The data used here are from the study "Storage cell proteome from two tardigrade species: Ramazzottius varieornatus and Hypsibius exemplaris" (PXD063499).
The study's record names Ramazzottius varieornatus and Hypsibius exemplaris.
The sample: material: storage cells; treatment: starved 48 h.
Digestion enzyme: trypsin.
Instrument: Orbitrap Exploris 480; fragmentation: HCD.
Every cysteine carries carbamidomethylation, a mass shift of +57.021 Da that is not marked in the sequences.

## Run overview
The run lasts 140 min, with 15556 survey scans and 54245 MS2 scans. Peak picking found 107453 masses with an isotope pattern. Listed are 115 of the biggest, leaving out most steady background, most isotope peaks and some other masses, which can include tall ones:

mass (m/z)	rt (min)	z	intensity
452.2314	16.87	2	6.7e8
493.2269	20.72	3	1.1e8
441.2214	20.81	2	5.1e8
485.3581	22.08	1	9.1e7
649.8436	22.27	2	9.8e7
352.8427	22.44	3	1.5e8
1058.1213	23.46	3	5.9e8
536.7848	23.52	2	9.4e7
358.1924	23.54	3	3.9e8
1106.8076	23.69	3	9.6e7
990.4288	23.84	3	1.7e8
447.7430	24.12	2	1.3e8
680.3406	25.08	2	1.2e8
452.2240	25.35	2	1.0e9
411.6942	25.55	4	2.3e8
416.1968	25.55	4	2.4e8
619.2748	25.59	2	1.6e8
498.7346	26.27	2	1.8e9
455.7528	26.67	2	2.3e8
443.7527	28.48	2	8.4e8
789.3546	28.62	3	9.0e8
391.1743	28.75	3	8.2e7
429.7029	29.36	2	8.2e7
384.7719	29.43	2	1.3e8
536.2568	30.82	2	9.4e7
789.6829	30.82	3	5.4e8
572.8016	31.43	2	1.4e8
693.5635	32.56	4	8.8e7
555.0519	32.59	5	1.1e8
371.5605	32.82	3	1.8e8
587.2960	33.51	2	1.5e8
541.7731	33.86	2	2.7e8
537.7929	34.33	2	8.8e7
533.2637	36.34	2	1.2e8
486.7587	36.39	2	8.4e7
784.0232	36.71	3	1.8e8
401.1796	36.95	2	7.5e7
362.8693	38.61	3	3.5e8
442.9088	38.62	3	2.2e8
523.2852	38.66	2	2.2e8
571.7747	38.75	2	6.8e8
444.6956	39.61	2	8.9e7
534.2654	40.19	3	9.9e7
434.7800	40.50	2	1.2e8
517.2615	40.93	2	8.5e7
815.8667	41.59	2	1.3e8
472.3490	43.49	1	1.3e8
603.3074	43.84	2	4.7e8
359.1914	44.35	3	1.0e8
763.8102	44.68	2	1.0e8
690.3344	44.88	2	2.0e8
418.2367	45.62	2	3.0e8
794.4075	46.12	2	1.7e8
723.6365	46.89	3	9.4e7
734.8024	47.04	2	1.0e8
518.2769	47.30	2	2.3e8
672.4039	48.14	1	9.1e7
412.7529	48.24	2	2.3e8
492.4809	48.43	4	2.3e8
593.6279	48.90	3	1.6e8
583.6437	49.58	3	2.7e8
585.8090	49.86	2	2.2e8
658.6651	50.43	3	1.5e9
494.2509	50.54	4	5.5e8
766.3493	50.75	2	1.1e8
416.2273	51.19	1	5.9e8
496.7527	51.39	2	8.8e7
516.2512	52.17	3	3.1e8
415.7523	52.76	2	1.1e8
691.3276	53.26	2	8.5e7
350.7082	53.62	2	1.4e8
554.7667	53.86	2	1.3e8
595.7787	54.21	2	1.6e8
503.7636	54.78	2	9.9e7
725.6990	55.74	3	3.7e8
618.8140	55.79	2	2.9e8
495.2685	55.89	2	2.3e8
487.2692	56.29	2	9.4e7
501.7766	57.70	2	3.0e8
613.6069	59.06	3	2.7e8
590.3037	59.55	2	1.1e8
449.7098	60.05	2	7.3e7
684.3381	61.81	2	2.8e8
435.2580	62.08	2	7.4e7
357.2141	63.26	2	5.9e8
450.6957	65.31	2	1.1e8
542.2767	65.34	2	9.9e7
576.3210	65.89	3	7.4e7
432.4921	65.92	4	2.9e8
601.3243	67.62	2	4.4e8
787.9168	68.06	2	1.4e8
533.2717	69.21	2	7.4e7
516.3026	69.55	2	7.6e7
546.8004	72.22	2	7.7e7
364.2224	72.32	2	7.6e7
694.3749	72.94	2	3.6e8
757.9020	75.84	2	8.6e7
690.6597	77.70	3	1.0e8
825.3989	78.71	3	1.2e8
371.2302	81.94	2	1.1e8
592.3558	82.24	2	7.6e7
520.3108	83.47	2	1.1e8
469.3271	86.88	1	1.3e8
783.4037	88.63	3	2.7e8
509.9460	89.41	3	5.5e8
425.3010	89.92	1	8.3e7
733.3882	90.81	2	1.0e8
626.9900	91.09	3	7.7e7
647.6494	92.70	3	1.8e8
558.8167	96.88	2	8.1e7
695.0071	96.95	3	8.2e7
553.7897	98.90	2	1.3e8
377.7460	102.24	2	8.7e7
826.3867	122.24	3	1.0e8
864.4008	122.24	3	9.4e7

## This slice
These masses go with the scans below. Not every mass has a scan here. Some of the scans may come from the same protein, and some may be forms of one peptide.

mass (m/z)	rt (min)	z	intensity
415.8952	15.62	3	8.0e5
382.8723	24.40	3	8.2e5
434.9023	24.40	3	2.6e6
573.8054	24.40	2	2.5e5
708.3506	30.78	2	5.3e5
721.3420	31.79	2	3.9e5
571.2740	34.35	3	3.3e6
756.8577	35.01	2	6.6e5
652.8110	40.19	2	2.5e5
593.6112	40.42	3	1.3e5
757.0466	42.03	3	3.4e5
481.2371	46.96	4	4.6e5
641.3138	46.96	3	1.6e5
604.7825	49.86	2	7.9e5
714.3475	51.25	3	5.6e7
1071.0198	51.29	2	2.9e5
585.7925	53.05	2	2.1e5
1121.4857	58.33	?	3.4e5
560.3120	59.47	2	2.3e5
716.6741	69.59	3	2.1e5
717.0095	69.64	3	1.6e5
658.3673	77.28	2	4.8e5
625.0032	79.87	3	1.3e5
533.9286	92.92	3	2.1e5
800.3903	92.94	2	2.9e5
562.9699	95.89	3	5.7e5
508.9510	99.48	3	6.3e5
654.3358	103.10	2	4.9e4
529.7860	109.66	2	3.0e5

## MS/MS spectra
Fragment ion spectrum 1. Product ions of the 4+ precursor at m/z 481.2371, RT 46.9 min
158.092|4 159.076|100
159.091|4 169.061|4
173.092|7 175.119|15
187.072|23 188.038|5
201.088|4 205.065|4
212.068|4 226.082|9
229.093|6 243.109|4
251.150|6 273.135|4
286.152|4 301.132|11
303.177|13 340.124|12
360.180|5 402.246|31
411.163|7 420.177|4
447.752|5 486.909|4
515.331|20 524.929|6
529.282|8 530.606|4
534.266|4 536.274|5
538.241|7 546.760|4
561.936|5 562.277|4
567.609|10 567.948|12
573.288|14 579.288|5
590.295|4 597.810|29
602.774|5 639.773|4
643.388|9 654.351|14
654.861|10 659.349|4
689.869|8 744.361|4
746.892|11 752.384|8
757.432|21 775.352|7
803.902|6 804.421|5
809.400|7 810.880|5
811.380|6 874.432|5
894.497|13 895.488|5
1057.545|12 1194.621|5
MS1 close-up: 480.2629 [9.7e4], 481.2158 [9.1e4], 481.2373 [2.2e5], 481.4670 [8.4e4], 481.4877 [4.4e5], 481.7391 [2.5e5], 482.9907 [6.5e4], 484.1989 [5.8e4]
Shortlist:
  DAENNALHYHNQLVQR	near certain
Protein: 6-phosphogluconolactonase (RvY_18507-1, A0A1D1W620)
Identified fragments:
158.092|4[y1-NH3] 159.076|100[a2]
159.091|4[none] 169.061|4[b2-H2O]
173.092|7[internal AE-CO] 175.119|15[y1]
187.072|23[b2] 188.038|5[none]
201.088|4[internal AE] 205.065|4[none]
212.068|4[none] 226.082|9[none]
229.093|6[internal NN] 243.109|4[internal NQ]
251.150|6[internal LH] 273.135|4[internal HY-CO]
286.152|4[y2-NH3] 301.132|11[internal HY]
303.177|13[y2] 340.124|12[none]
360.180|5[none] 402.246|31[y3]
411.163|7[none] 420.177|4[none]
447.752|5[y7^2] 486.909|4[none]
515.331|20[y4] 524.929|6[none]
529.282|8[y8^2] 530.606|4[none]
534.266|4[none] 536.274|5[y13^3]
538.241|7[none] 546.760|4[none]
561.936|5[none] 562.277|4[none]
567.609|10[none] 567.948|12[none]
573.288|14[none] 579.288|5[y14^3]
590.295|4[none] 597.810|29[y9^2]
602.774|5[none] 639.773|4[none]
643.388|9[y5] 654.351|14[y10^2]
654.861|10[none] 659.349|4[none]
689.869|8[y11^2] 744.361|4[none]
746.892|11[y12^2] 752.384|8[none]
757.432|21[y6] 775.352|7[none]
803.902|6[none] 804.421|5[none]
809.400|7[none] 810.880|5[none]
811.380|6[none] 874.432|5[none]
894.497|13[y7] 895.488|5[none]
1057.545|12[y8] 1194.621|5[y9]

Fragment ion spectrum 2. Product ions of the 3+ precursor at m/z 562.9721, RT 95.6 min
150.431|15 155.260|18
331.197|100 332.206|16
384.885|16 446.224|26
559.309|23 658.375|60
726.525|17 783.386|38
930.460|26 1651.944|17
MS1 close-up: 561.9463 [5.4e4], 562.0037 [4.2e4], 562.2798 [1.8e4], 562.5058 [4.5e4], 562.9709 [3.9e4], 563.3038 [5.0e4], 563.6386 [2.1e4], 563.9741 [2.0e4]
Shortlist:
  VPELESQFVVIDPSK	very likely
Protein: 6-phosphogluconolactonase (RvY_18507-1, A0A1D1W620)
Identified fragments:
150.431|15[none] 155.260|18[none]
331.197|100[y3] 332.206|16[none]
384.885|16[none] 446.224|26[y4]
559.309|23[y5] 658.375|60[y6]
726.525|17[none] 783.386|38[b7]
930.460|26[b8] 1651.944|17[none]

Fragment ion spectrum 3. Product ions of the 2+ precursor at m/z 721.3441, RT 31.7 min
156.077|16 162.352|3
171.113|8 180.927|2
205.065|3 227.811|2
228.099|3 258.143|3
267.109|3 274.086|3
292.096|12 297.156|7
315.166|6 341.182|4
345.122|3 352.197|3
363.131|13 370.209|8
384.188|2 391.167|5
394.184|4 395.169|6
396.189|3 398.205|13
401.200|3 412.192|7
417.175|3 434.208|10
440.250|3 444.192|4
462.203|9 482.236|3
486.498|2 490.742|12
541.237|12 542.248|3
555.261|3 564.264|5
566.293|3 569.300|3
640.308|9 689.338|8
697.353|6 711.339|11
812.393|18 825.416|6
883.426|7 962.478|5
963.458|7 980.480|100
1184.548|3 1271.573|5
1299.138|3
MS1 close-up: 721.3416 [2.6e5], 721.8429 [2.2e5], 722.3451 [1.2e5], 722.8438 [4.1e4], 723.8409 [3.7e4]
Shortlist:
  VASGM(ox)PATAVEQQH	near certain
Protein: Glycine zipper domain-containing protein (RvY_13337-1, A0A1D1VW31)
Identified fragments:
156.077|16[y1] 162.352|3[none]
171.113|8[b2] 180.927|2[none]
205.065|3[internal GM(ox)] 227.811|2[none]
228.099|3[none] 258.143|3[b3]
267.109|3[y2-NH3] 274.086|3[internal SGM(ox)-H2O]
292.096|12[internal SGM(ox)] 297.156|7[b4-H2O]
315.166|6[b4] 341.182|4[internal PATA]
345.122|3[none] 352.197|3[none]
363.131|13[internal ASGM(ox)] 370.209|8[none]
384.188|2[none] 391.167|5[none]
394.184|4[y3-H2O] 395.169|6[y3-NH3]
396.189|3[none] 398.205|13[b5-CH4SO]
401.200|3[none] 412.192|7[y3]
417.175|3[none] 434.208|10[a5]
440.250|3[internal PATAV] 444.192|4[b5-H2O]
462.203|9[b5] 482.236|3[y9-NH3^2]
486.498|2[none] 490.742|12[y9^2]
541.237|12[y4] 542.248|3[none]
555.261|3[y10-H2O^2] 564.264|5[y10^2]
566.293|3[b7-CH4SO] 569.300|3[none]
640.308|9[y5] 689.338|8[p-CH4SO^2]
697.353|6[none] 711.339|11[y6]
812.393|18[y7] 825.416|6[none]
883.426|7[y8] 962.478|5[y9-H2O]
963.458|7[y9-NH3] 980.480|100[y9]
1184.548|3[y11] 1271.573|5[y12]
1299.138|3[none]

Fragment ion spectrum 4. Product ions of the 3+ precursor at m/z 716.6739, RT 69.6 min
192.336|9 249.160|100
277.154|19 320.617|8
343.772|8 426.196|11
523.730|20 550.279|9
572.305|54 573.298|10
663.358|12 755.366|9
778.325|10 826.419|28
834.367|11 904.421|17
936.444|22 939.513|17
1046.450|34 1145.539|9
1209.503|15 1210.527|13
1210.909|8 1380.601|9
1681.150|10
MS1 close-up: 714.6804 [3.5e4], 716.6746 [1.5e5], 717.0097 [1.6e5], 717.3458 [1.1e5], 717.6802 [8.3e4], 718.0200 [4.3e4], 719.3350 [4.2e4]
Shortlist:
  YIANLGHGIYPDM(ox)DPDNVK	very likely
Protein: Uroporphyrinogen decarboxylase (RvY_03004-1, A0A1D1UMF0)
Identified fragments:
192.336|9[none] 249.160|100[a2]
277.154|19[b2] 320.617|8[none]
343.772|8[none] 426.196|11[internal PDNV]
523.730|20[y9^2] 550.279|9[none]
572.305|54[y5] 573.298|10[none]
663.358|12[none] 755.366|9[none]
778.325|10[none] 826.419|28[b8]
834.367|11[y7] 904.421|17[none]
936.444|22[y17^2] 939.513|17[b9]
1046.450|34[y9] 1145.539|9[none]
1209.503|15[y10] 1210.527|13[none]
1210.909|8[none] 1380.601|9[none]
1681.150|10[none]

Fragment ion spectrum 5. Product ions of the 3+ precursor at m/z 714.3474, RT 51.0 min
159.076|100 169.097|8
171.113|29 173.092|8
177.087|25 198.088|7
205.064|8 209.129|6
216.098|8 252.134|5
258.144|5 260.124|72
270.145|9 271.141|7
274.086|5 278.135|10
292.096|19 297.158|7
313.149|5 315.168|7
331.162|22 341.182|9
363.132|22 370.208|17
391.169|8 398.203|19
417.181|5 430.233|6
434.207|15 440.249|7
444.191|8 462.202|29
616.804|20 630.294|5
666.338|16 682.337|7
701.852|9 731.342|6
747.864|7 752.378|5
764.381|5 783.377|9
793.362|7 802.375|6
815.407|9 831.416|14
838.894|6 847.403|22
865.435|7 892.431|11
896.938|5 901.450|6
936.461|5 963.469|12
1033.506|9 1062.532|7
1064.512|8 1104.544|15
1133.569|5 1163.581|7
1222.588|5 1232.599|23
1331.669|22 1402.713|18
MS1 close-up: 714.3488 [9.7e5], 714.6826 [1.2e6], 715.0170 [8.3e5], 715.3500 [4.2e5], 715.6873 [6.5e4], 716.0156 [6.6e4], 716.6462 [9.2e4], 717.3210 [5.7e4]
Compared with scan 3, the neutral mass is about 699.35 Da heavier. Recurring here: scan 3's b2, b3, b4 and b5.
Shortlist:
  VASGM(ox)PATAVEQQHAAQVATGT	near certain
Protein: Glycine zipper domain-containing protein (RvY_13337-1, A0A1D1VW31)
Identified fragments:
159.076|100[y2-H2O] 169.097|8[internal PA]
171.113|29[b2] 173.092|8[internal AT]
177.087|25[y2] 198.088|7[internal ASG-H2O]
205.064|8[internal GM(ox)] 209.129|6[none]
216.098|8[internal ASG] 252.134|5[internal PAT-H2O]
258.144|5[b3] 260.124|72[y3-H2O]
270.145|9[internal PAT] 271.141|7[internal AAQ]
274.086|5[internal SGM(ox)-H2O] 278.135|10[y3]
292.096|19[internal SGM(ox)] 297.158|7[b4-H2O]
313.149|5[none] 315.168|7[b4]
331.162|22[y4-H2O] 341.182|9[internal PATA]
363.132|22[internal ASGM(ox)] 370.208|17[internal AAQV]
391.169|8[none] 398.203|19[b5-CH4SO]
417.181|5[internal M(ox)PAT] 430.233|6[y5-H2O]
434.207|15[a5] 440.249|7[internal PATAV]
444.191|8[b5-H2O] 462.202|29[b5]
616.804|20[none] 630.294|5[b7]
666.338|16[none] 682.337|7[none]
701.852|9[none] 731.342|6[b8]
747.864|7[b15^2] 752.378|5[none]
764.381|5[none] 783.377|9[b16^2]
793.362|7[none] 802.375|6[b9]
815.407|9[none] 831.416|14[y17-H2O^2]
838.894|6[b17-NH3^2] 847.403|22[b17^2]
865.435|7[none] 892.431|11[none]
896.938|5[b18^2] 901.450|6[b10]
936.461|5[none] 963.469|12[none]
1033.506|9[none] 1062.532|7[none]
1064.512|8[none] 1104.544|15[none]
1133.569|5[none] 1163.581|7[none]
1222.588|5[y12-H2O] 1232.599|23[none]
1331.669|22[none] 1402.713|18[none]

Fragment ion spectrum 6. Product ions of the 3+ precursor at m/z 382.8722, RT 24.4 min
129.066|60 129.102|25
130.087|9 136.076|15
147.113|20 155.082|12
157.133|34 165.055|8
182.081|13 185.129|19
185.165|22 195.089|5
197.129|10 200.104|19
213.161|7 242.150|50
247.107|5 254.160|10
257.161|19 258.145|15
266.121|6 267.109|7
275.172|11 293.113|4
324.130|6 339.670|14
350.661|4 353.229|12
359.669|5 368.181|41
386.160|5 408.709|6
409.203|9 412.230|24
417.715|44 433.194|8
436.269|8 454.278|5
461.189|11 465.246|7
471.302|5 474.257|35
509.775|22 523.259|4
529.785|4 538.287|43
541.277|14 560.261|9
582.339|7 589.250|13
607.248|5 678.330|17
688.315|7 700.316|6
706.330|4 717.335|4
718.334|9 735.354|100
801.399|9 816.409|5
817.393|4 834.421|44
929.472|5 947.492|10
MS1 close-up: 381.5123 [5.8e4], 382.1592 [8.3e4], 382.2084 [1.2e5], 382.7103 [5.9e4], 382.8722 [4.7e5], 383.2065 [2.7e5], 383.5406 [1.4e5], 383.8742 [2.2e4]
Shortlist:
  AGALVGHEHQK	near certain
Protein: Glycine zipper domain-containing protein (RvY_13337-1, A0A1D1VW31)
Identified fragments:
129.066|60[b2] 129.102|25[y1-H2O]
130.087|9[y1-NH3] 136.076|15[none]
147.113|20[y1] 155.082|12[none]
157.133|34[internal AL-CO] 165.055|8[none]
182.081|13[none] 185.129|19[internal AL]
185.165|22[internal LV-CO] 195.089|5[internal GH]
197.129|10[none] 200.104|19[b3]
213.161|7[internal LV] 242.150|50[internal GAL]
247.107|5[none] 254.160|10[none]
257.161|19[y2-H2O] 258.145|15[y2-NH3]
266.121|6[none] 267.109|7[internal HE]
275.172|11[y2] 293.113|4[none]
324.130|6[internal GHE] 339.670|14[y5^2]
350.661|4[none] 353.229|12[none]
359.669|5[y6-NH3^2] 368.181|41[y6^2]
386.160|5[none] 408.709|6[y7-H2O^2]
409.203|9[y7-NH3^2] 412.230|24[y3]
417.715|44[y7^2] 433.194|8[none]
436.269|8[none] 454.278|5[none]
461.189|11[internal GHEH] 465.246|7[none]
471.302|5[none] 474.257|35[y8^2]
509.775|22[y9^2] 523.259|4[y4-H2O]
529.785|4[none] 538.287|43[y10^2]
541.277|14[y4] 560.261|9[none]
582.339|7[none] 589.250|13[none]
607.248|5[none] 678.330|17[y5]
688.315|7[none] 700.316|6[none]
706.330|4[none] 717.335|4[y6-H2O]
718.334|9[y6-NH3] 735.354|100[y6]
801.399|9[none] 816.409|5[y7-H2O]
817.393|4[y7-NH3] 834.421|44[y7]
929.472|5[none] 947.492|10[none]

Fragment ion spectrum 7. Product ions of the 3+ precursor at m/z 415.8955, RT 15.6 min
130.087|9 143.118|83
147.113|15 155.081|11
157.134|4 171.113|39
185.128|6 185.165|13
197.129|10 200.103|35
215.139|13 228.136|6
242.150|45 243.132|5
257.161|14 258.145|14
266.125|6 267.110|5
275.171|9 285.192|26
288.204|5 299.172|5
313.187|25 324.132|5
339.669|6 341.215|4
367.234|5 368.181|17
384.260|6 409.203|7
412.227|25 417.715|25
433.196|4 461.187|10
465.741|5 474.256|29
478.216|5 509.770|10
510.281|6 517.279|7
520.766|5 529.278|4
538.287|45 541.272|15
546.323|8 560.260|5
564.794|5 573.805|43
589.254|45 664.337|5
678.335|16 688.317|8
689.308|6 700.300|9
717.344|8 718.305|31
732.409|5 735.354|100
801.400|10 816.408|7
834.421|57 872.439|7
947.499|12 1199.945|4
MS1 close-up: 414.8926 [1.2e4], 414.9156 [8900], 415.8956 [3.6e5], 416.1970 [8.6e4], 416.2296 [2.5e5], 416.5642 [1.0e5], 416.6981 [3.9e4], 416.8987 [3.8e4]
Against scan 6, this peptide measures about 99.07 Da heavier. Recurring here: that scan's y5^2, y6, y6^2, y7, y7^2, y8^2, y9^2 and y10^2. Moved by the same mass: scan 6's b2 to 228.136 (b3 here), b3 to 299.172 (b4 here).
Shortlist:
  VAGALVGHEHQK	near certain
Protein: Glycine zipper domain-containing protein (RvY_13337-1, A0A1D1VW31)
Identified fragments:
130.087|9[y1-NH3] 143.118|83[a2]
147.113|15[y1] 155.081|11[none]
157.134|4[internal AL-CO] 171.113|39[b2]
185.128|6[internal AL] 185.165|13[none]
197.129|10[none] 200.103|35[internal AGA]
215.139|13[none] 228.136|6[b3]
242.150|45[internal GAL] 243.132|5[none]
257.161|14[y2-H2O] 258.145|14[y2-NH3]
266.125|6[internal HQ] 267.110|5[internal HE]
275.171|9[y2] 285.192|26[none]
288.204|5[none] 299.172|5[b4]
313.187|25[internal AGAL] 324.132|5[internal GHE]
339.669|6[y5^2] 341.215|4[none]
367.234|5[none] 368.181|17[y6^2]
384.260|6[none] 409.203|7[y7-NH3^2]
412.227|25[y3] 417.715|25[y7^2]
433.196|4[none] 461.187|10[internal GHEH]
465.741|5[y8-NH3^2] 474.256|29[y8^2]
478.216|5[none] 509.770|10[y9^2]
510.281|6[none] 517.279|7[none]
520.766|5[none] 529.278|4[y10-H2O^2]
538.287|45[y10^2] 541.272|15[y4]
546.323|8[none] 560.260|5[none]
564.794|5[y11-H2O^2] 573.805|43[y11^2]
589.254|45[none] 664.337|5[none]
678.335|16[y5] 688.317|8[none]
689.308|6[none] 700.300|9[none]
717.344|8[y6-H2O] 718.305|31[none]
732.409|5[none] 735.354|100[y6]
801.400|10[none] 816.408|7[y7-H2O]
834.421|57[y7] 872.439|7[none]
947.499|12[y8] 1199.945|4[none]

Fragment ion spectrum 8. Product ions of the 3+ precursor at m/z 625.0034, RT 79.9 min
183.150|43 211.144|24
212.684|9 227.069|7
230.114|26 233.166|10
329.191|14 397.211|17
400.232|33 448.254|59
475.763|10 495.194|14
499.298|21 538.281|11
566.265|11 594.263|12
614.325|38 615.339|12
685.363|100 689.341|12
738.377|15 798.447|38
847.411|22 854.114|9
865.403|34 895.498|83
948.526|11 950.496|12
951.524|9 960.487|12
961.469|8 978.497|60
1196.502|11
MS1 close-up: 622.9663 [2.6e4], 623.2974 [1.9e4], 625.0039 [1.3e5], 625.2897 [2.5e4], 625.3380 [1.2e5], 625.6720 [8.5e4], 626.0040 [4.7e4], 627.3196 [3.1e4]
Shortlist:
  ENGGHVLTGLPLADVAGPR	near certain
Protein: Dystroglycan 1 (RvY_05496-1, A0A1D1V485)
Identified fragments:
183.150|43[internal LP-CO] 211.144|24[internal LP]
212.684|9[none] 227.069|7[none]
230.114|26[none] 233.166|10[none]
329.191|14[y3] 397.211|17[internal PLAD]
400.232|33[y4] 448.254|59[y9^2]
475.763|10[none] 495.194|14[b5]
499.298|21[y5] 538.281|11[b11^2]
566.265|11[a6] 594.263|12[b6]
614.325|38[y6] 615.339|12[none]
685.363|100[y7] 689.341|12[b7-H2O]
738.377|15[none] 798.447|38[y8]
847.411|22[b9-H2O] 854.114|9[none]
865.403|34[none] 895.498|83[y9]
948.526|11[none] 950.496|12[none]
951.524|9[none] 960.487|12[b10-H2O]
961.469|8[b10-NH3] 978.497|60[b10]
1196.502|11[none]

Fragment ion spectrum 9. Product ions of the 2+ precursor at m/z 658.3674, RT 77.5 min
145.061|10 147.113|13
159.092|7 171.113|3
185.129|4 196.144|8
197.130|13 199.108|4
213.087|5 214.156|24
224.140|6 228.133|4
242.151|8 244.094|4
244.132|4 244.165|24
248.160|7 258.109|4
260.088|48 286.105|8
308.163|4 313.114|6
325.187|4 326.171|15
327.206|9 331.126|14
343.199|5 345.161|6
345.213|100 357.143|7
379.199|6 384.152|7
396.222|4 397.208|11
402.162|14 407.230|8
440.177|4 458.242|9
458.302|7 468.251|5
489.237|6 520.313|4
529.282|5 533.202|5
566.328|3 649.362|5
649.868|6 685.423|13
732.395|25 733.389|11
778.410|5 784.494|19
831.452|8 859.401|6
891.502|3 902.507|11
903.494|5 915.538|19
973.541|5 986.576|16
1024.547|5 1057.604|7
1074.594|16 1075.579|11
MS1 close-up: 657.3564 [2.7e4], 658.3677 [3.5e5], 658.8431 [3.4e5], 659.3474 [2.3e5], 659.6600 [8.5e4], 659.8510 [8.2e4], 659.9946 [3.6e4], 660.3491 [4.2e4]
Shortlist:
  QLTAAVPDIYPK	near certain
Protein: 6-phosphogluconolactonase (RvY_18507-1, A0A1D1W620)
Identified fragments:
145.061|10[none] 147.113|13[y1]
159.092|7[none] 171.113|3[none]
185.129|4[none] 196.144|8[none]
197.130|13[none] 199.108|4[none]
213.087|5[none] 214.156|24[a2]
224.140|6[b2-H2O] 228.133|4[none]
242.151|8[b2] 244.094|4[none]
244.132|4[none] 244.165|24[y2]
248.160|7[none] 258.109|4[none]
260.088|48[none] 286.105|8[none]
308.163|4[none] 313.114|6[none]
325.187|4[b3-H2O] 326.171|15[b3-NH3]
327.206|9[none] 331.126|14[none]
343.199|5[b3] 345.161|6[none]
345.213|100[none] 357.143|7[none]
379.199|6[none] 384.152|7[none]
396.222|4[b4-H2O] 397.208|11[b4-NH3]
402.162|14[none] 407.230|8[y3]
440.177|4[none] 458.242|9[none]
458.302|7[none] 468.251|5[b5-NH3]
489.237|6[internal PDIY] 520.313|4[y4]
529.282|5[y10-NH3^2] 533.202|5[none]
566.328|3[b6-H2O] 649.362|5[p-H2O^2]
649.868|6[p-H2O^2 isotope] 685.423|13[none]
732.395|25[y6] 733.389|11[none]
778.410|5[b8-H2O] 784.494|19[none]
831.452|8[y7] 859.401|6[none]
891.502|3[b9-H2O] 902.507|11[y8]
903.494|5[none] 915.538|19[none]
973.541|5[y9] 986.576|16[none]
1024.547|5[none] 1057.604|7[none]
1074.594|16[y10] 1075.579|11[none]

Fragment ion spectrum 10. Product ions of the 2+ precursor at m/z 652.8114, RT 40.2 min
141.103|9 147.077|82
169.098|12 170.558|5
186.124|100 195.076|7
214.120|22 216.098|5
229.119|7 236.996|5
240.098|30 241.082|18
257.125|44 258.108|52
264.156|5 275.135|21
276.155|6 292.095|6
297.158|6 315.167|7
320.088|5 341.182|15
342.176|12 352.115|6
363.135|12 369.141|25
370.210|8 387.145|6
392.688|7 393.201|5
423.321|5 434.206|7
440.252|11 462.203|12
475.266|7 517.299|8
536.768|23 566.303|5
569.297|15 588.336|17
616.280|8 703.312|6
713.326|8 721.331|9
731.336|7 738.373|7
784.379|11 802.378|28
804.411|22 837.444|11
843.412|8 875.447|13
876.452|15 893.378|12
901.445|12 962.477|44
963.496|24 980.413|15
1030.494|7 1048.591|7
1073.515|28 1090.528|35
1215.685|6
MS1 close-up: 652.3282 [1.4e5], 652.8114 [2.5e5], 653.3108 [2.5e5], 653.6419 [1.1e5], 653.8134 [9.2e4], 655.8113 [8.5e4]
Against scan 5, the neutral mass is about 836.41 Da lighter. The peaks in common include scan 5's b4, b5, b8, b9 and b10.
Shortlist:
  VASGM(ox)PATAVEQQ	near certain
Protein: Glycine zipper domain-containing protein (RvY_13337-1, A0A1D1VW31)
Identified fragments:
141.103|9[none] 147.077|82[y1]
169.098|12[none] 170.558|5[none]
186.124|100[none] 195.076|7[none]
214.120|22[none] 216.098|5[internal ASG]
229.119|7[none] 236.996|5[none]
240.098|30[none] 241.082|18[none]
257.125|44[y2-H2O] 258.108|52[y2-NH3]
264.156|5[none] 275.135|21[y2]
276.155|6[none] 292.095|6[internal SGM(ox)]
297.158|6[b4-H2O] 315.167|7[b4]
320.088|5[none] 341.182|15[internal PATA]
342.176|12[none] 352.115|6[none]
363.135|12[internal ASGM(ox)] 369.141|25[none]
370.210|8[none] 387.145|6[none]
392.688|7[none] 393.201|5[none]
423.321|5[none] 434.206|7[a5]
440.252|11[internal PATAV] 462.203|12[b5]
475.266|7[none] 517.299|8[none]
536.768|23[none] 566.303|5[none]
569.297|15[internal PATAVE] 588.336|17[none]
616.280|8[none] 703.312|6[none]
713.326|8[b8-H2O] 721.331|9[none]
731.336|7[b8] 738.373|7[none]
784.379|11[none] 802.378|28[b9]
804.411|22[none] 837.444|11[b10-CH4SO]
843.412|8[none] 875.447|13[none]
876.452|15[none] 893.378|12[none]
901.445|12[b10] 962.477|44[none]
963.496|24[none] 980.413|15[none]
1030.494|7[b11] 1048.591|7[none]
1073.515|28[none] 1090.528|35[none]
1215.685|6[none]

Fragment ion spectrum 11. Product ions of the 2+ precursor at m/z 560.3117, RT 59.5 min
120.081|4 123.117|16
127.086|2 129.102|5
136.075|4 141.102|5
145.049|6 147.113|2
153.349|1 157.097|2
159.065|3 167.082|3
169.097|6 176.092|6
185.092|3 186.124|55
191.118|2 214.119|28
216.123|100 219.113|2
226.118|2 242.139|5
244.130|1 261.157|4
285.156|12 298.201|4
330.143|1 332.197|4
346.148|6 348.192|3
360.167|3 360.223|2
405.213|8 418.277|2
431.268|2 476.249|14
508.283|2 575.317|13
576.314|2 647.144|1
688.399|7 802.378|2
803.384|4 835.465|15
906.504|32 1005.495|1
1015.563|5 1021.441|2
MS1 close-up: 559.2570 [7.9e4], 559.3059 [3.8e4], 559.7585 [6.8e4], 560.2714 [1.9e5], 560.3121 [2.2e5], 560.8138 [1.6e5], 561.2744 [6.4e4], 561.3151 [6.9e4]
Shortlist:
  NVAFIVAGSNK	near certain
Protein: 6-phosphogluconolactonase (RvY_18507-1, A0A1D1W620)
Identified fragments:
120.081|4[immonium F] 123.117|16[none]
127.086|2[none] 129.102|5[y1-H2O]
136.075|4[none] 141.102|5[none]
145.049|6[none] 147.113|2[y1]
153.349|1[none] 157.097|2[none]
159.065|3[none] 167.082|3[none]
169.097|6[none] 176.092|6[none]
185.092|3[none] 186.124|55[a2]
191.118|2[internal AF-CO] 214.119|28[b2]
216.123|100[none] 219.113|2[internal AF]
226.118|2[none] 242.139|5[none]
244.130|1[y2-NH3] 261.157|4[y2]
285.156|12[b3] 298.201|4[none]
330.143|1[internal AGSN] 332.197|4[internal AFI]
346.148|6[none] 348.192|3[y3]
360.167|3[none] 360.223|2[none]
405.213|8[y4] 418.277|2[none]
431.268|2[internal VAFI] 476.249|14[y5]
508.283|2[none] 575.317|13[y6]
576.314|2[none] 647.144|1[none]
688.399|7[y7] 802.378|2[none]
803.384|4[none] 835.465|15[y8]
906.504|32[y9] 1005.495|1[none]
1015.563|5[none] 1021.441|2[none]

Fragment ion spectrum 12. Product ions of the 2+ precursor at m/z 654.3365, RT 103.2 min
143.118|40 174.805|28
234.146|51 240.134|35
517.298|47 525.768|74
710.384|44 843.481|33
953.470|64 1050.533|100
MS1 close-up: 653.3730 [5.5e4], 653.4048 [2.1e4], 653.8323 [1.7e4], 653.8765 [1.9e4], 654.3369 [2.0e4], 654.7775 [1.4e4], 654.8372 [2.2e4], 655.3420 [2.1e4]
Shortlist:
  GSLPGWLTFDSK	very likely
Protein: Dystroglycan 1 (RvY_05496-1, A0A1D1V485)
Identified fragments:
143.118|40[none] 174.805|28[none]
234.146|51[y2] 240.134|35[b3-H2O]
517.298|47[none] 525.768|74[y9^2]
710.384|44[y6] 843.481|33[none]
953.470|64[y8] 1050.533|100[y9]

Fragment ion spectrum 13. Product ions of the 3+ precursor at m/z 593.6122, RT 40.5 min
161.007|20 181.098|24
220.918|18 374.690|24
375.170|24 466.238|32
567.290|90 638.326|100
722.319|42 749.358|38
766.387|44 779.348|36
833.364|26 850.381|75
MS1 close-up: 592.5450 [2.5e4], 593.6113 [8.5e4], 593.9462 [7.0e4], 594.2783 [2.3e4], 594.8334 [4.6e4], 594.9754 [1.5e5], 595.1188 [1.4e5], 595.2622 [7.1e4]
Shortlist:
  DQQHNVGAYQATYQR	near certain
Protein: Protein hu-li tai shao (BV898_00087, A0A1W0XET6, Hypsibius exemplaris)
Identified fragments:
161.007|20[none] 181.098|24[none]
220.918|18[none] 374.690|24[y6-H2O^2]
375.170|24[none] 466.238|32[y3]
567.290|90[y4] 638.326|100[y5]
722.319|42[b6] 749.358|38[y6-NH3]
766.387|44[y6] 779.348|36[b7]
833.364|26[b8-NH3] 850.381|75[b8]

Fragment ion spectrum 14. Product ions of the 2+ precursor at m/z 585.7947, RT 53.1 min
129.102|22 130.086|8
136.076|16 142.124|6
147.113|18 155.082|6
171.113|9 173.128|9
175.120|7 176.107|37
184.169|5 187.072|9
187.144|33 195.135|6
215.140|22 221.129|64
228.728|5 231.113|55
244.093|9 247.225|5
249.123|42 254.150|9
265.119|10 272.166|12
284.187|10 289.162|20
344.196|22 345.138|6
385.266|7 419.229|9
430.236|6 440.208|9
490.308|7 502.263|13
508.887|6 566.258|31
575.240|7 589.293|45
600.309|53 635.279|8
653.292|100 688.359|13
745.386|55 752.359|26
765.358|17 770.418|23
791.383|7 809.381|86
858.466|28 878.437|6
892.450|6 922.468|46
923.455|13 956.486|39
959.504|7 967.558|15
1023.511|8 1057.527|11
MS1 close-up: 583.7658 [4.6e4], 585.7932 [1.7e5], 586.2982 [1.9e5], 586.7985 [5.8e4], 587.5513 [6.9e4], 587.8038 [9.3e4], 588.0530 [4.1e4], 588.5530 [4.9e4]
Shortlist:
  FTLGVSGGSM(ox)AK	near certain
Protein: 6-phosphogluconolactonase (RvY_18507-1, A0A1D1W620)
Identified fragments:
129.102|22[y1-H2O] 130.086|8[y1-NH3]
136.076|16[none] 142.124|6[none]
147.113|18[y1] 155.082|6[none]
171.113|9[internal LG] 173.128|9[none]
175.120|7[none] 176.107|37[none]
184.169|5[none] 187.072|9[none]
187.144|33[internal TL-CO] 195.135|6[none]
215.140|22[internal TL] 221.129|64[a2]
228.728|5[none] 231.113|55[b2-H2O]
244.093|9[none] 247.225|5[none]
249.123|42[b2] 254.150|9[none]
265.119|10[none] 272.166|12[none]
284.187|10[none] 289.162|20[none]
344.196|22[b3-H2O] 345.138|6[none]
385.266|7[none] 419.229|9[b4]
430.236|6[none] 440.208|9[none]
490.308|7[none] 502.263|13[y6-CH4SO]
508.887|6[none] 566.258|31[y6]
575.240|7[none] 589.293|45[y7-CH4SO]
600.309|53[none] 635.279|8[y7-H2O]
653.292|100[y7] 688.359|13[y8-CH4SO]
745.386|55[y9-CH4SO] 752.359|26[y8]
765.358|17[none] 770.418|23[none]
791.383|7[none] 809.381|86[y9]
858.466|28[y10-CH4SO] 878.437|6[none]
892.450|6[none] 922.468|46[y10]
923.455|13[none] 956.486|39[none]
959.504|7[none] 967.558|15[none]
1023.511|8[y11] 1057.527|11[none]

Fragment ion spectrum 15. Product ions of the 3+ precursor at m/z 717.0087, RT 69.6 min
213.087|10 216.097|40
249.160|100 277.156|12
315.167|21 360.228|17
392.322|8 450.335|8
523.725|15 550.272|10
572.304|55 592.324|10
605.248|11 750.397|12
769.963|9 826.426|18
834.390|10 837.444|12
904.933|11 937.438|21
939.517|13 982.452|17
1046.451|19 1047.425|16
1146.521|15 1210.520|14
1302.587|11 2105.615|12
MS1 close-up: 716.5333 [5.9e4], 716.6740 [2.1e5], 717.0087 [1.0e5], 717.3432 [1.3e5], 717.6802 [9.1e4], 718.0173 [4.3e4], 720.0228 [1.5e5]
Shortlist:
  YIANLGHGIYPDM(ox)DPDNVK as its M+1 isotope	very likely
Protein: Uroporphyrinogen decarboxylase (RvY_03004-1, A0A1D1UMF0)
Identified fragments:
213.087|10[internal PD] 216.097|40[none]
249.160|100[a2] 277.156|12[b2]
315.167|21[none] 360.228|17[y3]
392.322|8[none] 450.335|8[none]
523.725|15[y9^2] 550.272|10[none]
572.304|55[y5] 592.324|10[none]
605.248|11[y10^2] 750.397|12[none]
769.963|9[none] 826.426|18[b8]
834.390|10[none] 837.444|12[none]
904.933|11[none] 937.438|21[none]
939.517|13[b9] 982.452|17[y9-CH4SO]
1046.451|19[y9] 1047.425|16[none]
1146.521|15[none] 1210.520|14[none]
1302.587|11[none] 2105.615|12[none]

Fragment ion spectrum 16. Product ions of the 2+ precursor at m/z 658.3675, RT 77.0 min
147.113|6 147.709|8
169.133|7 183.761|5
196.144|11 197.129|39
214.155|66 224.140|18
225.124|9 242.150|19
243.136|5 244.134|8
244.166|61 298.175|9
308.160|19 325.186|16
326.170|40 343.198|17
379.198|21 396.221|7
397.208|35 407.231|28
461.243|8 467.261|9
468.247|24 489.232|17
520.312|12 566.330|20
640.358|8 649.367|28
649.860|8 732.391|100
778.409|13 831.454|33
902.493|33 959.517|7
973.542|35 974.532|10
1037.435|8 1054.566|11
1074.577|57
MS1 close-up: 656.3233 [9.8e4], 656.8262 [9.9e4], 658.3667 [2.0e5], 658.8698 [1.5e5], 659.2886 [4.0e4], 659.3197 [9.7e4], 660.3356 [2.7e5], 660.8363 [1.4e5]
Same precursor as scan 9 and at about the same time. Recurring here: scan 9's y2, y3, y4, y6, y7, y8, y9 and y10.
Shortlist:
  QLTAAVPDIYPK	near certain
Protein: 6-phosphogluconolactonase (RvY_18507-1, A0A1D1W620)
Identified fragments:
147.113|6[y1] 147.709|8[none]
169.133|7[internal VP-CO] 183.761|5[none]
196.144|11[none] 197.129|39[internal VP]
214.155|66[a2] 224.140|18[b2-H2O]
225.124|9[b2-NH3] 242.150|19[b2]
243.136|5[none] 244.134|8[none]
244.166|61[y2] 298.175|9[none]
308.160|19[none] 325.186|16[b3-H2O]
326.170|40[b3-NH3] 343.198|17[b3]
379.198|21[none] 396.221|7[b4-H2O]
397.208|35[b4-NH3] 407.231|28[y3]
461.243|8[none] 467.261|9[b5-H2O]
468.247|24[b5-NH3] 489.232|17[internal PDIY]
520.312|12[y4] 566.330|20[b6-H2O]
640.358|8[none] 649.367|28[p-H2O^2]
649.860|8[p-NH3^2] 732.391|100[y6]
778.409|13[b8-H2O] 831.454|33[y7]
902.493|33[y8] 959.517|7[none]
973.542|35[y9] 974.532|10[none]
1037.435|8[none] 1054.566|11[b10-H2O]
1074.577|57[y10]

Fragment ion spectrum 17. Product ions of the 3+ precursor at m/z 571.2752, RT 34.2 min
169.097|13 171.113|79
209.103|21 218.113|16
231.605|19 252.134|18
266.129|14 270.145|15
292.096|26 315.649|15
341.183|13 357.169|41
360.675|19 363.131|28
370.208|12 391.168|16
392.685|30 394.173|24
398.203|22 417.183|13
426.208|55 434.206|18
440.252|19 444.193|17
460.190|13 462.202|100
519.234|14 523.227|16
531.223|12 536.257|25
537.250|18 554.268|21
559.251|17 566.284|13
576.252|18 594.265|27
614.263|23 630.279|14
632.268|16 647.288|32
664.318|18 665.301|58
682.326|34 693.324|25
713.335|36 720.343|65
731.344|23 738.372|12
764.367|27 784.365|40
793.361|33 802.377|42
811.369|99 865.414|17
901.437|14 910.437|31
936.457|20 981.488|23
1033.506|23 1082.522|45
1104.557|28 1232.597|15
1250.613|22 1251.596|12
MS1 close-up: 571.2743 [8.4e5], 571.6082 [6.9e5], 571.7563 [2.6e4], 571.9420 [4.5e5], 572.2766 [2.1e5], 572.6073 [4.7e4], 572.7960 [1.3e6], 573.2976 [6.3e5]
Against scan 3, this peptide measures about 270.13 Da heavier. Recurring here: scan 3's b2 and b5. Shifted by that mass: scan 3's y1 to 426.208 (y4 here), y3 to 682.326 (y6 here), y4 to 811.369 (y7 here), y5 to 910.437 (y8 here), y7 to 1082.522 (y10 here).
Shortlist:
  VASGM(ox)PATAVEQQHAAQ	near certain
Protein: Glycine zipper domain-containing protein (RvY_13337-1, A0A1D1VW31)
Identified fragments:
169.097|13[internal PA] 171.113|79[b2]
209.103|21[internal HA] 218.113|16[y2]
231.605|19[none] 252.134|18[internal PAT-H2O]
266.129|14[none] 270.145|15[internal PAT]
292.096|26[internal SGM(ox)] 315.649|15[none]
341.183|13[internal PATA] 357.169|41[none]
360.675|19[none] 363.131|28[internal ASGM(ox)]
370.208|12[none] 391.168|16[none]
392.685|30[none] 394.173|24[none]
398.203|22[b5-CH4SO] 417.183|13[internal M(ox)PAT]
426.208|55[y4] 434.206|18[a5]
440.252|19[internal PATAV] 444.193|17[b5-H2O]
460.190|13[none] 462.202|100[b5]
519.234|14[none] 523.227|16[internal EQQH]
531.223|12[none] 536.257|25[none]
537.250|18[none] 554.268|21[y5]
559.251|17[b6] 566.284|13[none]
576.252|18[none] 594.265|27[none]
614.263|23[none] 630.279|14[none]
632.268|16[none] 647.288|32[none]
664.318|18[none] 665.301|58[y6-NH3]
682.326|34[y6] 693.324|25[none]
713.335|36[b8-H2O] 720.343|65[none]
731.344|23[b8] 738.372|12[none]
764.367|27[none] 784.365|40[b9-H2O]
793.361|33[y7-H2O] 802.377|42[b9]
811.369|99[y7] 865.414|17[none]
901.437|14[b10] 910.437|31[y8]
936.457|20[none] 981.488|23[none]
1033.506|23[none] 1082.522|45[y10]
1104.557|28[none] 1232.597|15[y12-H2O]
1250.613|22[y12] 1251.596|12[none]

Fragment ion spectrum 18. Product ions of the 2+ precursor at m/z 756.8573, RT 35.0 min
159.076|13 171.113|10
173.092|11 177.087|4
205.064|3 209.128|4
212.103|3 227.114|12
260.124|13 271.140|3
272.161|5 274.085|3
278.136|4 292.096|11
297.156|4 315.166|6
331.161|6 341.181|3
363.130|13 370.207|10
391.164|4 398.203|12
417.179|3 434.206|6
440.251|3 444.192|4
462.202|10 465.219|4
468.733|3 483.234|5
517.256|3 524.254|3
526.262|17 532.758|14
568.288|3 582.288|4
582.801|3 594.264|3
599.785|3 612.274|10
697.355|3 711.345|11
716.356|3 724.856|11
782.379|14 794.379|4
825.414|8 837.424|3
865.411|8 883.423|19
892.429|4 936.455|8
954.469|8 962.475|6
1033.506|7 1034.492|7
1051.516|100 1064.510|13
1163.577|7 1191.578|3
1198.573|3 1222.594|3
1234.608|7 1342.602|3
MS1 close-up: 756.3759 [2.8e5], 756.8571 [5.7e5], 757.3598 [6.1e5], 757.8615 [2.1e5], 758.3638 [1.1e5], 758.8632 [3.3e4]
Relative to scan 3, the neutral mass is about 71.03 Da heavier. The peaks in common include scan 3's b2, b4 and b5. Shifted by that mass: scan 3's y4 to 612.274 (y5 here), y5 to 711.345 (y6 here), y6 to 782.379 (y7 here), y7 to 883.423 (y8 here), y8 to 954.469 (y9 here).
Shortlist:
  VASGM(ox)PATAVEQQHA	near certain
Protein: Glycine zipper domain-containing protein (RvY_13337-1, A0A1D1VW31)
Identified fragments:
159.076|13[internal AS] 171.113|10[b2]
173.092|11[internal AT] 177.087|4[none]
205.064|3[internal GM(ox)] 209.128|4[none]
212.103|3[none] 227.114|12[y2]
260.124|13[none] 271.140|3[none]
272.161|5[internal TAV] 274.085|3[internal SGM(ox)-H2O]
278.136|4[none] 292.096|11[internal SGM(ox)]
297.156|4[b4-H2O] 315.166|6[b4]
331.161|6[none] 341.181|3[internal PATA]
363.130|13[none] 370.207|10[none]
391.164|4[none] 398.203|12[b5-CH4SO]
417.179|3[internal M(ox)PAT] 434.206|6[a5]
440.251|3[internal PATAV] 444.192|4[b5-H2O]
462.202|10[b5] 465.219|4[y4-H2O]
468.733|3[y9-H2O^2] 483.234|5[y4]
517.256|3[y10-H2O^2] 524.254|3[none]
526.262|17[y10^2] 532.758|14[none]
568.288|3[none] 582.288|4[none]
582.801|3[none] 594.264|3[y5-H2O]
599.785|3[y11^2] 612.274|10[y5]
697.355|3[none] 711.345|11[y6]
716.356|3[none] 724.856|11[p-CH4SO^2]
782.379|14[y7] 794.379|4[none]
825.414|8[none] 837.424|3[none]
865.411|8[y8-H2O] 883.423|19[y8]
892.429|4[none] 936.455|8[y9-H2O]
954.469|8[y9] 962.475|6[none]
1033.506|7[y10-H2O] 1034.492|7[y10-NH3]
1051.516|100[y10] 1064.510|13[none]
1163.577|7[none] 1191.578|3[y12-CH4SO]
1198.573|3[none] 1222.594|3[none]
1234.608|7[none] 1342.602|3[y13]

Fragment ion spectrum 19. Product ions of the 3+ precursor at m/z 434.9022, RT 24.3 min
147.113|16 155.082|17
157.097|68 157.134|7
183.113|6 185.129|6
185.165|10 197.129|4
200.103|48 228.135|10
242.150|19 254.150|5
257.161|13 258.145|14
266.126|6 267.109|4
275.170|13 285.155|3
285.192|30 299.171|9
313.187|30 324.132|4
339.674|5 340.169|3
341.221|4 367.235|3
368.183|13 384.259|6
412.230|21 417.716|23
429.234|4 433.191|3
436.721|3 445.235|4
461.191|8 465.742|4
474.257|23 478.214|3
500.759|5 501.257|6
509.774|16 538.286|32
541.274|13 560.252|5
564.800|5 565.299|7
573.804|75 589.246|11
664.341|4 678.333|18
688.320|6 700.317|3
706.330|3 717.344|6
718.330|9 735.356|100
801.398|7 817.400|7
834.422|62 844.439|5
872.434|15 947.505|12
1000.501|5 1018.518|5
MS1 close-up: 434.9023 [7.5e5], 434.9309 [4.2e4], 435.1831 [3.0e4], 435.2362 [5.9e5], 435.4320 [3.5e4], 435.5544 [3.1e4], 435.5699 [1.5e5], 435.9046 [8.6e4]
Against scan 7, this peptide measures about 57.02 Da heavier. Recurring here: that scan's y6^2, y7, y7^2, y8, y8^2, y9^2, y10^2 and y11^2. Shifted by that mass: scan 7's b2 to 228.135 (b3 here), b3 to 285.155 (b4 here).
Shortlist:
  GVAGALVGHEHQK	near certain
Protein: Glycine zipper domain-containing protein (RvY_13337-1, A0A1D1VW31)
Identified fragments:
147.113|16[y1] 155.082|17[none]
157.097|68[b2] 157.134|7[internal AL-CO]
183.113|6[none] 185.129|6[internal AL]
185.165|10[none] 197.129|4[none]
200.103|48[internal AGA] 228.135|10[b3]
242.150|19[internal GAL] 254.150|5[none]
257.161|13[y2-H2O] 258.145|14[y2-NH3]
266.126|6[internal HQ] 267.109|4[internal HE]
275.170|13[y2] 285.155|3[b4]
285.192|30[none] 299.171|9[internal VAGA]
313.187|30[internal AGAL] 324.132|4[internal GHE]
339.674|5[y5^2] 340.169|3[none]
341.221|4[internal GALV] 367.235|3[none]
368.183|13[y6^2] 384.259|6[none]
412.230|21[y3] 417.716|23[y7^2]
429.234|4[none] 433.191|3[none]
436.721|3[none] 445.235|4[none]
461.191|8[internal GHEH] 465.742|4[y8-NH3^2]
474.257|23[y8^2] 478.214|3[none]
500.759|5[none] 501.257|6[y9-NH3^2]
509.774|16[y9^2] 538.286|32[y10^2]
541.274|13[y4] 560.252|5[none]
564.800|5[y11-H2O^2] 565.299|7[none]
573.804|75[y11^2] 589.246|11[none]
664.341|4[none] 678.333|18[y5]
688.320|6[none] 700.317|3[none]
706.330|3[none] 717.344|6[y6-H2O]
718.330|9[y6-NH3] 735.356|100[y6]
801.398|7[none] 817.400|7[y7-NH3]
834.422|62[y7] 844.439|5[none]
872.434|15[none] 947.505|12[y8]
1000.501|5[none] 1018.518|5[none]

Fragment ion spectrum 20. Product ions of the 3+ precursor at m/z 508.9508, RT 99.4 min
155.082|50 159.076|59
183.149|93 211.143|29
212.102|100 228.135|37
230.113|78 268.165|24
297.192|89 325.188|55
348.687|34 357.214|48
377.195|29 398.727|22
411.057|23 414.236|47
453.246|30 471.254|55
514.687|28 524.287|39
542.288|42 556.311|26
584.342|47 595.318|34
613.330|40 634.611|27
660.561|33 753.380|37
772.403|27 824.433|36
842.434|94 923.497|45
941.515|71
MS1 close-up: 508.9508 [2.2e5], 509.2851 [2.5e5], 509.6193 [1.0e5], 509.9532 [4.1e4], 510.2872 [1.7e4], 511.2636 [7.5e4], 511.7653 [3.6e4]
Shortlist:
  TGALAGAATGAVIGGPLGA	near certain
Protein: Glycine zipper domain-containing protein (RvY_13337-1, A0A1D1VW31)
Identified fragments:
155.082|50[internal GP] 159.076|59[b2]
183.149|93[internal PL-CO] 211.143|29[internal PL]
212.102|100[b3-H2O] 228.135|37[internal GAV]
230.113|78[b3] 268.165|24[internal GPL]
297.192|89[none] 325.188|55[b4-H2O]
348.687|34[none] 357.214|48[y4]
377.195|29[none] 398.727|22[none]
411.057|23[none] 414.236|47[b5]
453.246|30[b6-H2O] 471.254|55[b6]
514.687|28[none] 524.287|39[b7-H2O]
542.288|42[b7] 556.311|26[none]
584.342|47[y7] 595.318|34[b8-H2O]
613.330|40[b8] 634.611|27[none]
660.561|33[none] 753.380|37[b10-H2O]
772.403|27[none] 824.433|36[b11-H2O]
842.434|94[b11] 923.497|45[b12-H2O]
941.515|71[b12]

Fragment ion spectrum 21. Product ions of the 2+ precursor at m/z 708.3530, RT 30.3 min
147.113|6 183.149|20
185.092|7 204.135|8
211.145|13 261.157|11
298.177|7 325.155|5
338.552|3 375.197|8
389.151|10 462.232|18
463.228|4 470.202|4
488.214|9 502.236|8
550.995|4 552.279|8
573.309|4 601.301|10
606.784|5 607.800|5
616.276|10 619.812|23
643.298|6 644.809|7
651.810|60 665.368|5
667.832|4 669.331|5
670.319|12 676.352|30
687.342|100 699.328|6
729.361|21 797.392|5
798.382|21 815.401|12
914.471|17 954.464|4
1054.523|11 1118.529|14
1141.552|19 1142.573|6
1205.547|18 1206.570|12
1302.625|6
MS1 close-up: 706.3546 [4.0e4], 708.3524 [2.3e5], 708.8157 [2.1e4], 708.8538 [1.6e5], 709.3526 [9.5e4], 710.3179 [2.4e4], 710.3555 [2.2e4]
Shortlist:
  LPSGM(ox)VQPQSNGGK	near certain
Protein: 6-phosphogluconolactonase (RvY_18507-1, A0A1D1W620)
Identified fragments:
147.113|6[y1] 183.149|20[a2]
185.092|7[internal PS] 204.135|8[y2]
211.145|13[b2] 261.157|11[y3]
298.177|7[b3] 325.155|5[none]
338.552|3[none] 375.197|8[y4]
389.151|10[internal PSGM(ox)] 462.232|18[y5]
463.228|4[none] 470.202|4[none]
488.214|9[none] 502.236|8[b5]
550.995|4[none] 552.279|8[none]
573.309|4[a6] 601.301|10[b6]
606.784|5[none] 607.800|5[none]
616.276|10[internal PSGM(ox)VQ] 619.812|23[y13-CH4SO^2]
643.298|6[y13-NH3^2] 644.809|7[none]
651.810|60[y13^2] 665.368|5[b7-CH4SO]
667.832|4[none] 669.331|5[y7-H2O]
670.319|12[y7-NH3] 676.352|30[p-CH4SO^2]
687.342|100[y7] 699.328|6[none]
729.361|21[b7] 797.392|5[y8-H2O]
798.382|21[y8-NH3] 815.401|12[y8]
914.471|17[y9] 954.464|4[b9]
1054.523|11[y11-CH4SO] 1118.529|14[y11]
1141.552|19[none] 1142.573|6[none]
1205.547|18[none] 1206.570|12[none]
1302.625|6[y13]

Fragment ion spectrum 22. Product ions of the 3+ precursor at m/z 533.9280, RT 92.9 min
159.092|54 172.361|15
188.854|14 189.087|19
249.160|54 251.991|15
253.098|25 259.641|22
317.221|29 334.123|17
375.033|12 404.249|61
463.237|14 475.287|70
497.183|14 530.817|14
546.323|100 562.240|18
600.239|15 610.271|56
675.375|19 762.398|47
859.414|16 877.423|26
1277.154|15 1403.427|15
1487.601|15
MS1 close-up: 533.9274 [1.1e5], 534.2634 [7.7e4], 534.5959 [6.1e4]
Shortlist:
  LYWM(ox)LDSEAASGLK	near certain
Protein: 6-phosphogluconolactonase (RvY_18507-1, A0A1D1W620)
Identified fragments:
159.092|54[immonium W] 172.361|15[none]
188.854|14[none] 189.087|19[none]
249.160|54[a2] 251.991|15[none]
253.098|25[none] 259.641|22[none]
317.221|29[y3] 334.123|17[internal WM(ox)]
375.033|12[none] 404.249|61[y4]
463.237|14[b3] 475.287|70[y5]
497.183|14[internal YWM(ox)] 530.817|14[none]
546.323|100[y6] 562.240|18[none]
600.239|15[none] 610.271|56[b4]
675.375|19[y7] 762.398|47[y8]
859.414|16[y9-H2O] 877.423|26[y9]
1277.154|15[none] 1403.427|15[none]
1487.601|15[none]

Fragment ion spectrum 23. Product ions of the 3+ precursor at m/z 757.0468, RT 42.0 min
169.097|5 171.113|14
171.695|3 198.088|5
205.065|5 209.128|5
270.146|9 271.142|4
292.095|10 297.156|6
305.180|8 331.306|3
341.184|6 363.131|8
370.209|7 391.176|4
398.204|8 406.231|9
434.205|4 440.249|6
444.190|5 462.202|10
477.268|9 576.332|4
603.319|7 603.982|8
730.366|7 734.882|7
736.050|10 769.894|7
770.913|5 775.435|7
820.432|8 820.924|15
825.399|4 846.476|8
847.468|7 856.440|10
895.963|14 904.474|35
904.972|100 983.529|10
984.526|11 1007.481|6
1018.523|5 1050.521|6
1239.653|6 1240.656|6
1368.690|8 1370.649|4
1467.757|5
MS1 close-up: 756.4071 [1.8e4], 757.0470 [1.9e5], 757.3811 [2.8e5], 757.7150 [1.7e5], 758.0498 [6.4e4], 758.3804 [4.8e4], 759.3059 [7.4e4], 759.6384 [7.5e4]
Relative to scan 5, this peptide measures about 128.10 Da heavier. Shared peaks include scan 5's b2 and b5. Moved by the same mass: scan 5's y2 to 305.180 (y3 here), y3 to 406.231 (y4 here).
Shortlist:
  VASGM(ox)PATAVEQQHAAQVATGTK	near certain
Protein: Glycine zipper domain-containing protein (RvY_13337-1, A0A1D1VW31)
Identified fragments:
169.097|5[none] 171.113|14[b2]
171.695|3[none] 198.088|5[none]
205.065|5[none] 209.128|5[none]
270.146|9[internal PAT] 271.142|4[internal AAQ]
292.095|10[internal SGM(ox)] 297.156|6[b4-H2O]
305.180|8[y3] 331.306|3[none]
341.184|6[internal PATA] 363.131|8[none]
370.209|7[internal AAQV] 391.176|4[none]
398.204|8[b5-CH4SO] 406.231|9[y4]
434.205|4[a5] 440.249|6[internal PATAV]
444.190|5[b5-H2O] 462.202|10[b5]
477.268|9[y5] 576.332|4[y6]
603.319|7[none] 603.982|8[none]
730.366|7[none] 734.882|7[none]
736.050|10[none] 769.894|7[y15^2]
770.913|5[none] 775.435|7[y8]
820.432|8[y16^2] 820.924|15[none]
825.399|4[none] 846.476|8[y9]
847.468|7[none] 856.440|10[none]
895.963|14[y18-NH3^2] 904.474|35[y18^2]
904.972|100[none] 983.529|10[y10]
984.526|11[y10 isotope] 1007.481|6[none]
1018.523|5[none] 1050.521|6[none]
1239.653|6[y12] 1240.656|6[y12 isotope]
1368.690|8[y13] 1370.649|4[none]
1467.757|5[y14]

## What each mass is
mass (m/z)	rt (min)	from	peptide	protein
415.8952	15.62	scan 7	VAGALVGHEHQK	Glycine zipper domain-containing protein (A0A1D1VW31)
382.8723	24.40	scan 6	AGALVGHEHQK	Glycine zipper domain-containing protein (A0A1D1VW31)
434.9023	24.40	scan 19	GVAGALVGHEHQK	Glycine zipper domain-containing protein (A0A1D1VW31)
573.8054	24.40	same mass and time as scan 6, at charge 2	AGALVGHEHQK	Glycine zipper domain-containing protein (A0A1D1VW31)
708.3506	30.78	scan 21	LPSGM(ox)VQPQSNGGK	6-phosphogluconolactonase (A0A1D1W620)
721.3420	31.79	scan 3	VASGM(ox)PATAVEQQH	Glycine zipper domain-containing protein (A0A1D1VW31)
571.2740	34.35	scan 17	VASGM(ox)PATAVEQQHAAQ	Glycine zipper domain-containing protein (A0A1D1VW31)
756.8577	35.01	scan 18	VASGM(ox)PATAVEQQHA	Glycine zipper domain-containing protein (A0A1D1VW31)
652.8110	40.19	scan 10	VASGM(ox)PATAVEQQ	Glycine zipper domain-containing protein (A0A1D1VW31)
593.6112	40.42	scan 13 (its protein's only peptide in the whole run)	DQQHNVGAYQATYQR	Protein hu-li tai shao (A0A1W0XET6) (rests on one peptide)
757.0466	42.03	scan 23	VASGM(ox)PATAVEQQHAAQVATGTK	Glycine zipper domain-containing protein (A0A1D1VW31)
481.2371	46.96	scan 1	DAENNALHYHNQLVQR	6-phosphogluconolactonase (A0A1D1W620)
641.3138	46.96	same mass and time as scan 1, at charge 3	DAENNALHYHNQLVQR	6-phosphogluconolactonase (A0A1D1W620)
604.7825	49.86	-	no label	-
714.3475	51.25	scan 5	VASGM(ox)PATAVEQQHAAQVATGT	Glycine zipper domain-containing protein (A0A1D1VW31)
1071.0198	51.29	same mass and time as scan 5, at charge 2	VASGM(ox)PATAVEQQHAAQVATGT	Glycine zipper domain-containing protein (A0A1D1VW31)
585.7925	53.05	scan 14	FTLGVSGGSM(ox)AK	6-phosphogluconolactonase (A0A1D1W620)
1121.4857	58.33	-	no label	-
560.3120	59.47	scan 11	NVAFIVAGSNK	6-phosphogluconolactonase (A0A1D1W620)
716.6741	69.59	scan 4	YIANLGHGIYPDM(ox)DPDNVK	Uroporphyrinogen decarboxylase (A0A1D1UMF0)
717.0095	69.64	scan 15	YIANLGHGIYPDM(ox)DPDNVK as its M+1 isotope	Uroporphyrinogen decarboxylase (A0A1D1UMF0)
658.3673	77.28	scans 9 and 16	QLTAAVPDIYPK	6-phosphogluconolactonase (A0A1D1W620)
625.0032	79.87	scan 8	ENGGHVLTGLPLADVAGPR	Dystroglycan 1 (A0A1D1V485)
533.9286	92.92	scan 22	LYWM(ox)LDSEAASGLK	6-phosphogluconolactonase (A0A1D1W620)
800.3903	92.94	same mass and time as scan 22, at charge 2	LYWM(ox)LDSEAASGLK	6-phosphogluconolactonase (A0A1D1W620)
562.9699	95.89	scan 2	VPELESQFVVIDPSK	6-phosphogluconolactonase (A0A1D1W620)
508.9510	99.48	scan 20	TGALAGAATGAVIGGPLGA	Glycine zipper domain-containing protein (A0A1D1VW31)
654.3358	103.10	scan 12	GSLPGWLTFDSK	Dystroglycan 1 (A0A1D1V485)
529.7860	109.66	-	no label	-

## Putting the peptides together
- Scans 1, 2, 9, 11, 14, 16, 21 and 22: 7 peptides of 6-phosphogluconolactonase (RvY_18507-1, A0A1D1W620). These scans cover residues 38-61, 99-129, 194-204 and 218-245 of its 253 residues.
- Scans 3, 5, 6, 7, 10, 17, 18, 19, 20 and 23: 10 peptides of Glycine zipper domain-containing protein (RvY_13337-1, A0A1D1VW31). These scans cover residues 218-230, 248-266 and 292-314 of its 314 residues.
- Scans 8 and 12: 2 peptides of Dystroglycan 1 (RvY_05496-1, A0A1D1V485). These scans cover residues 82-93 and 448-466 of its 759 residues.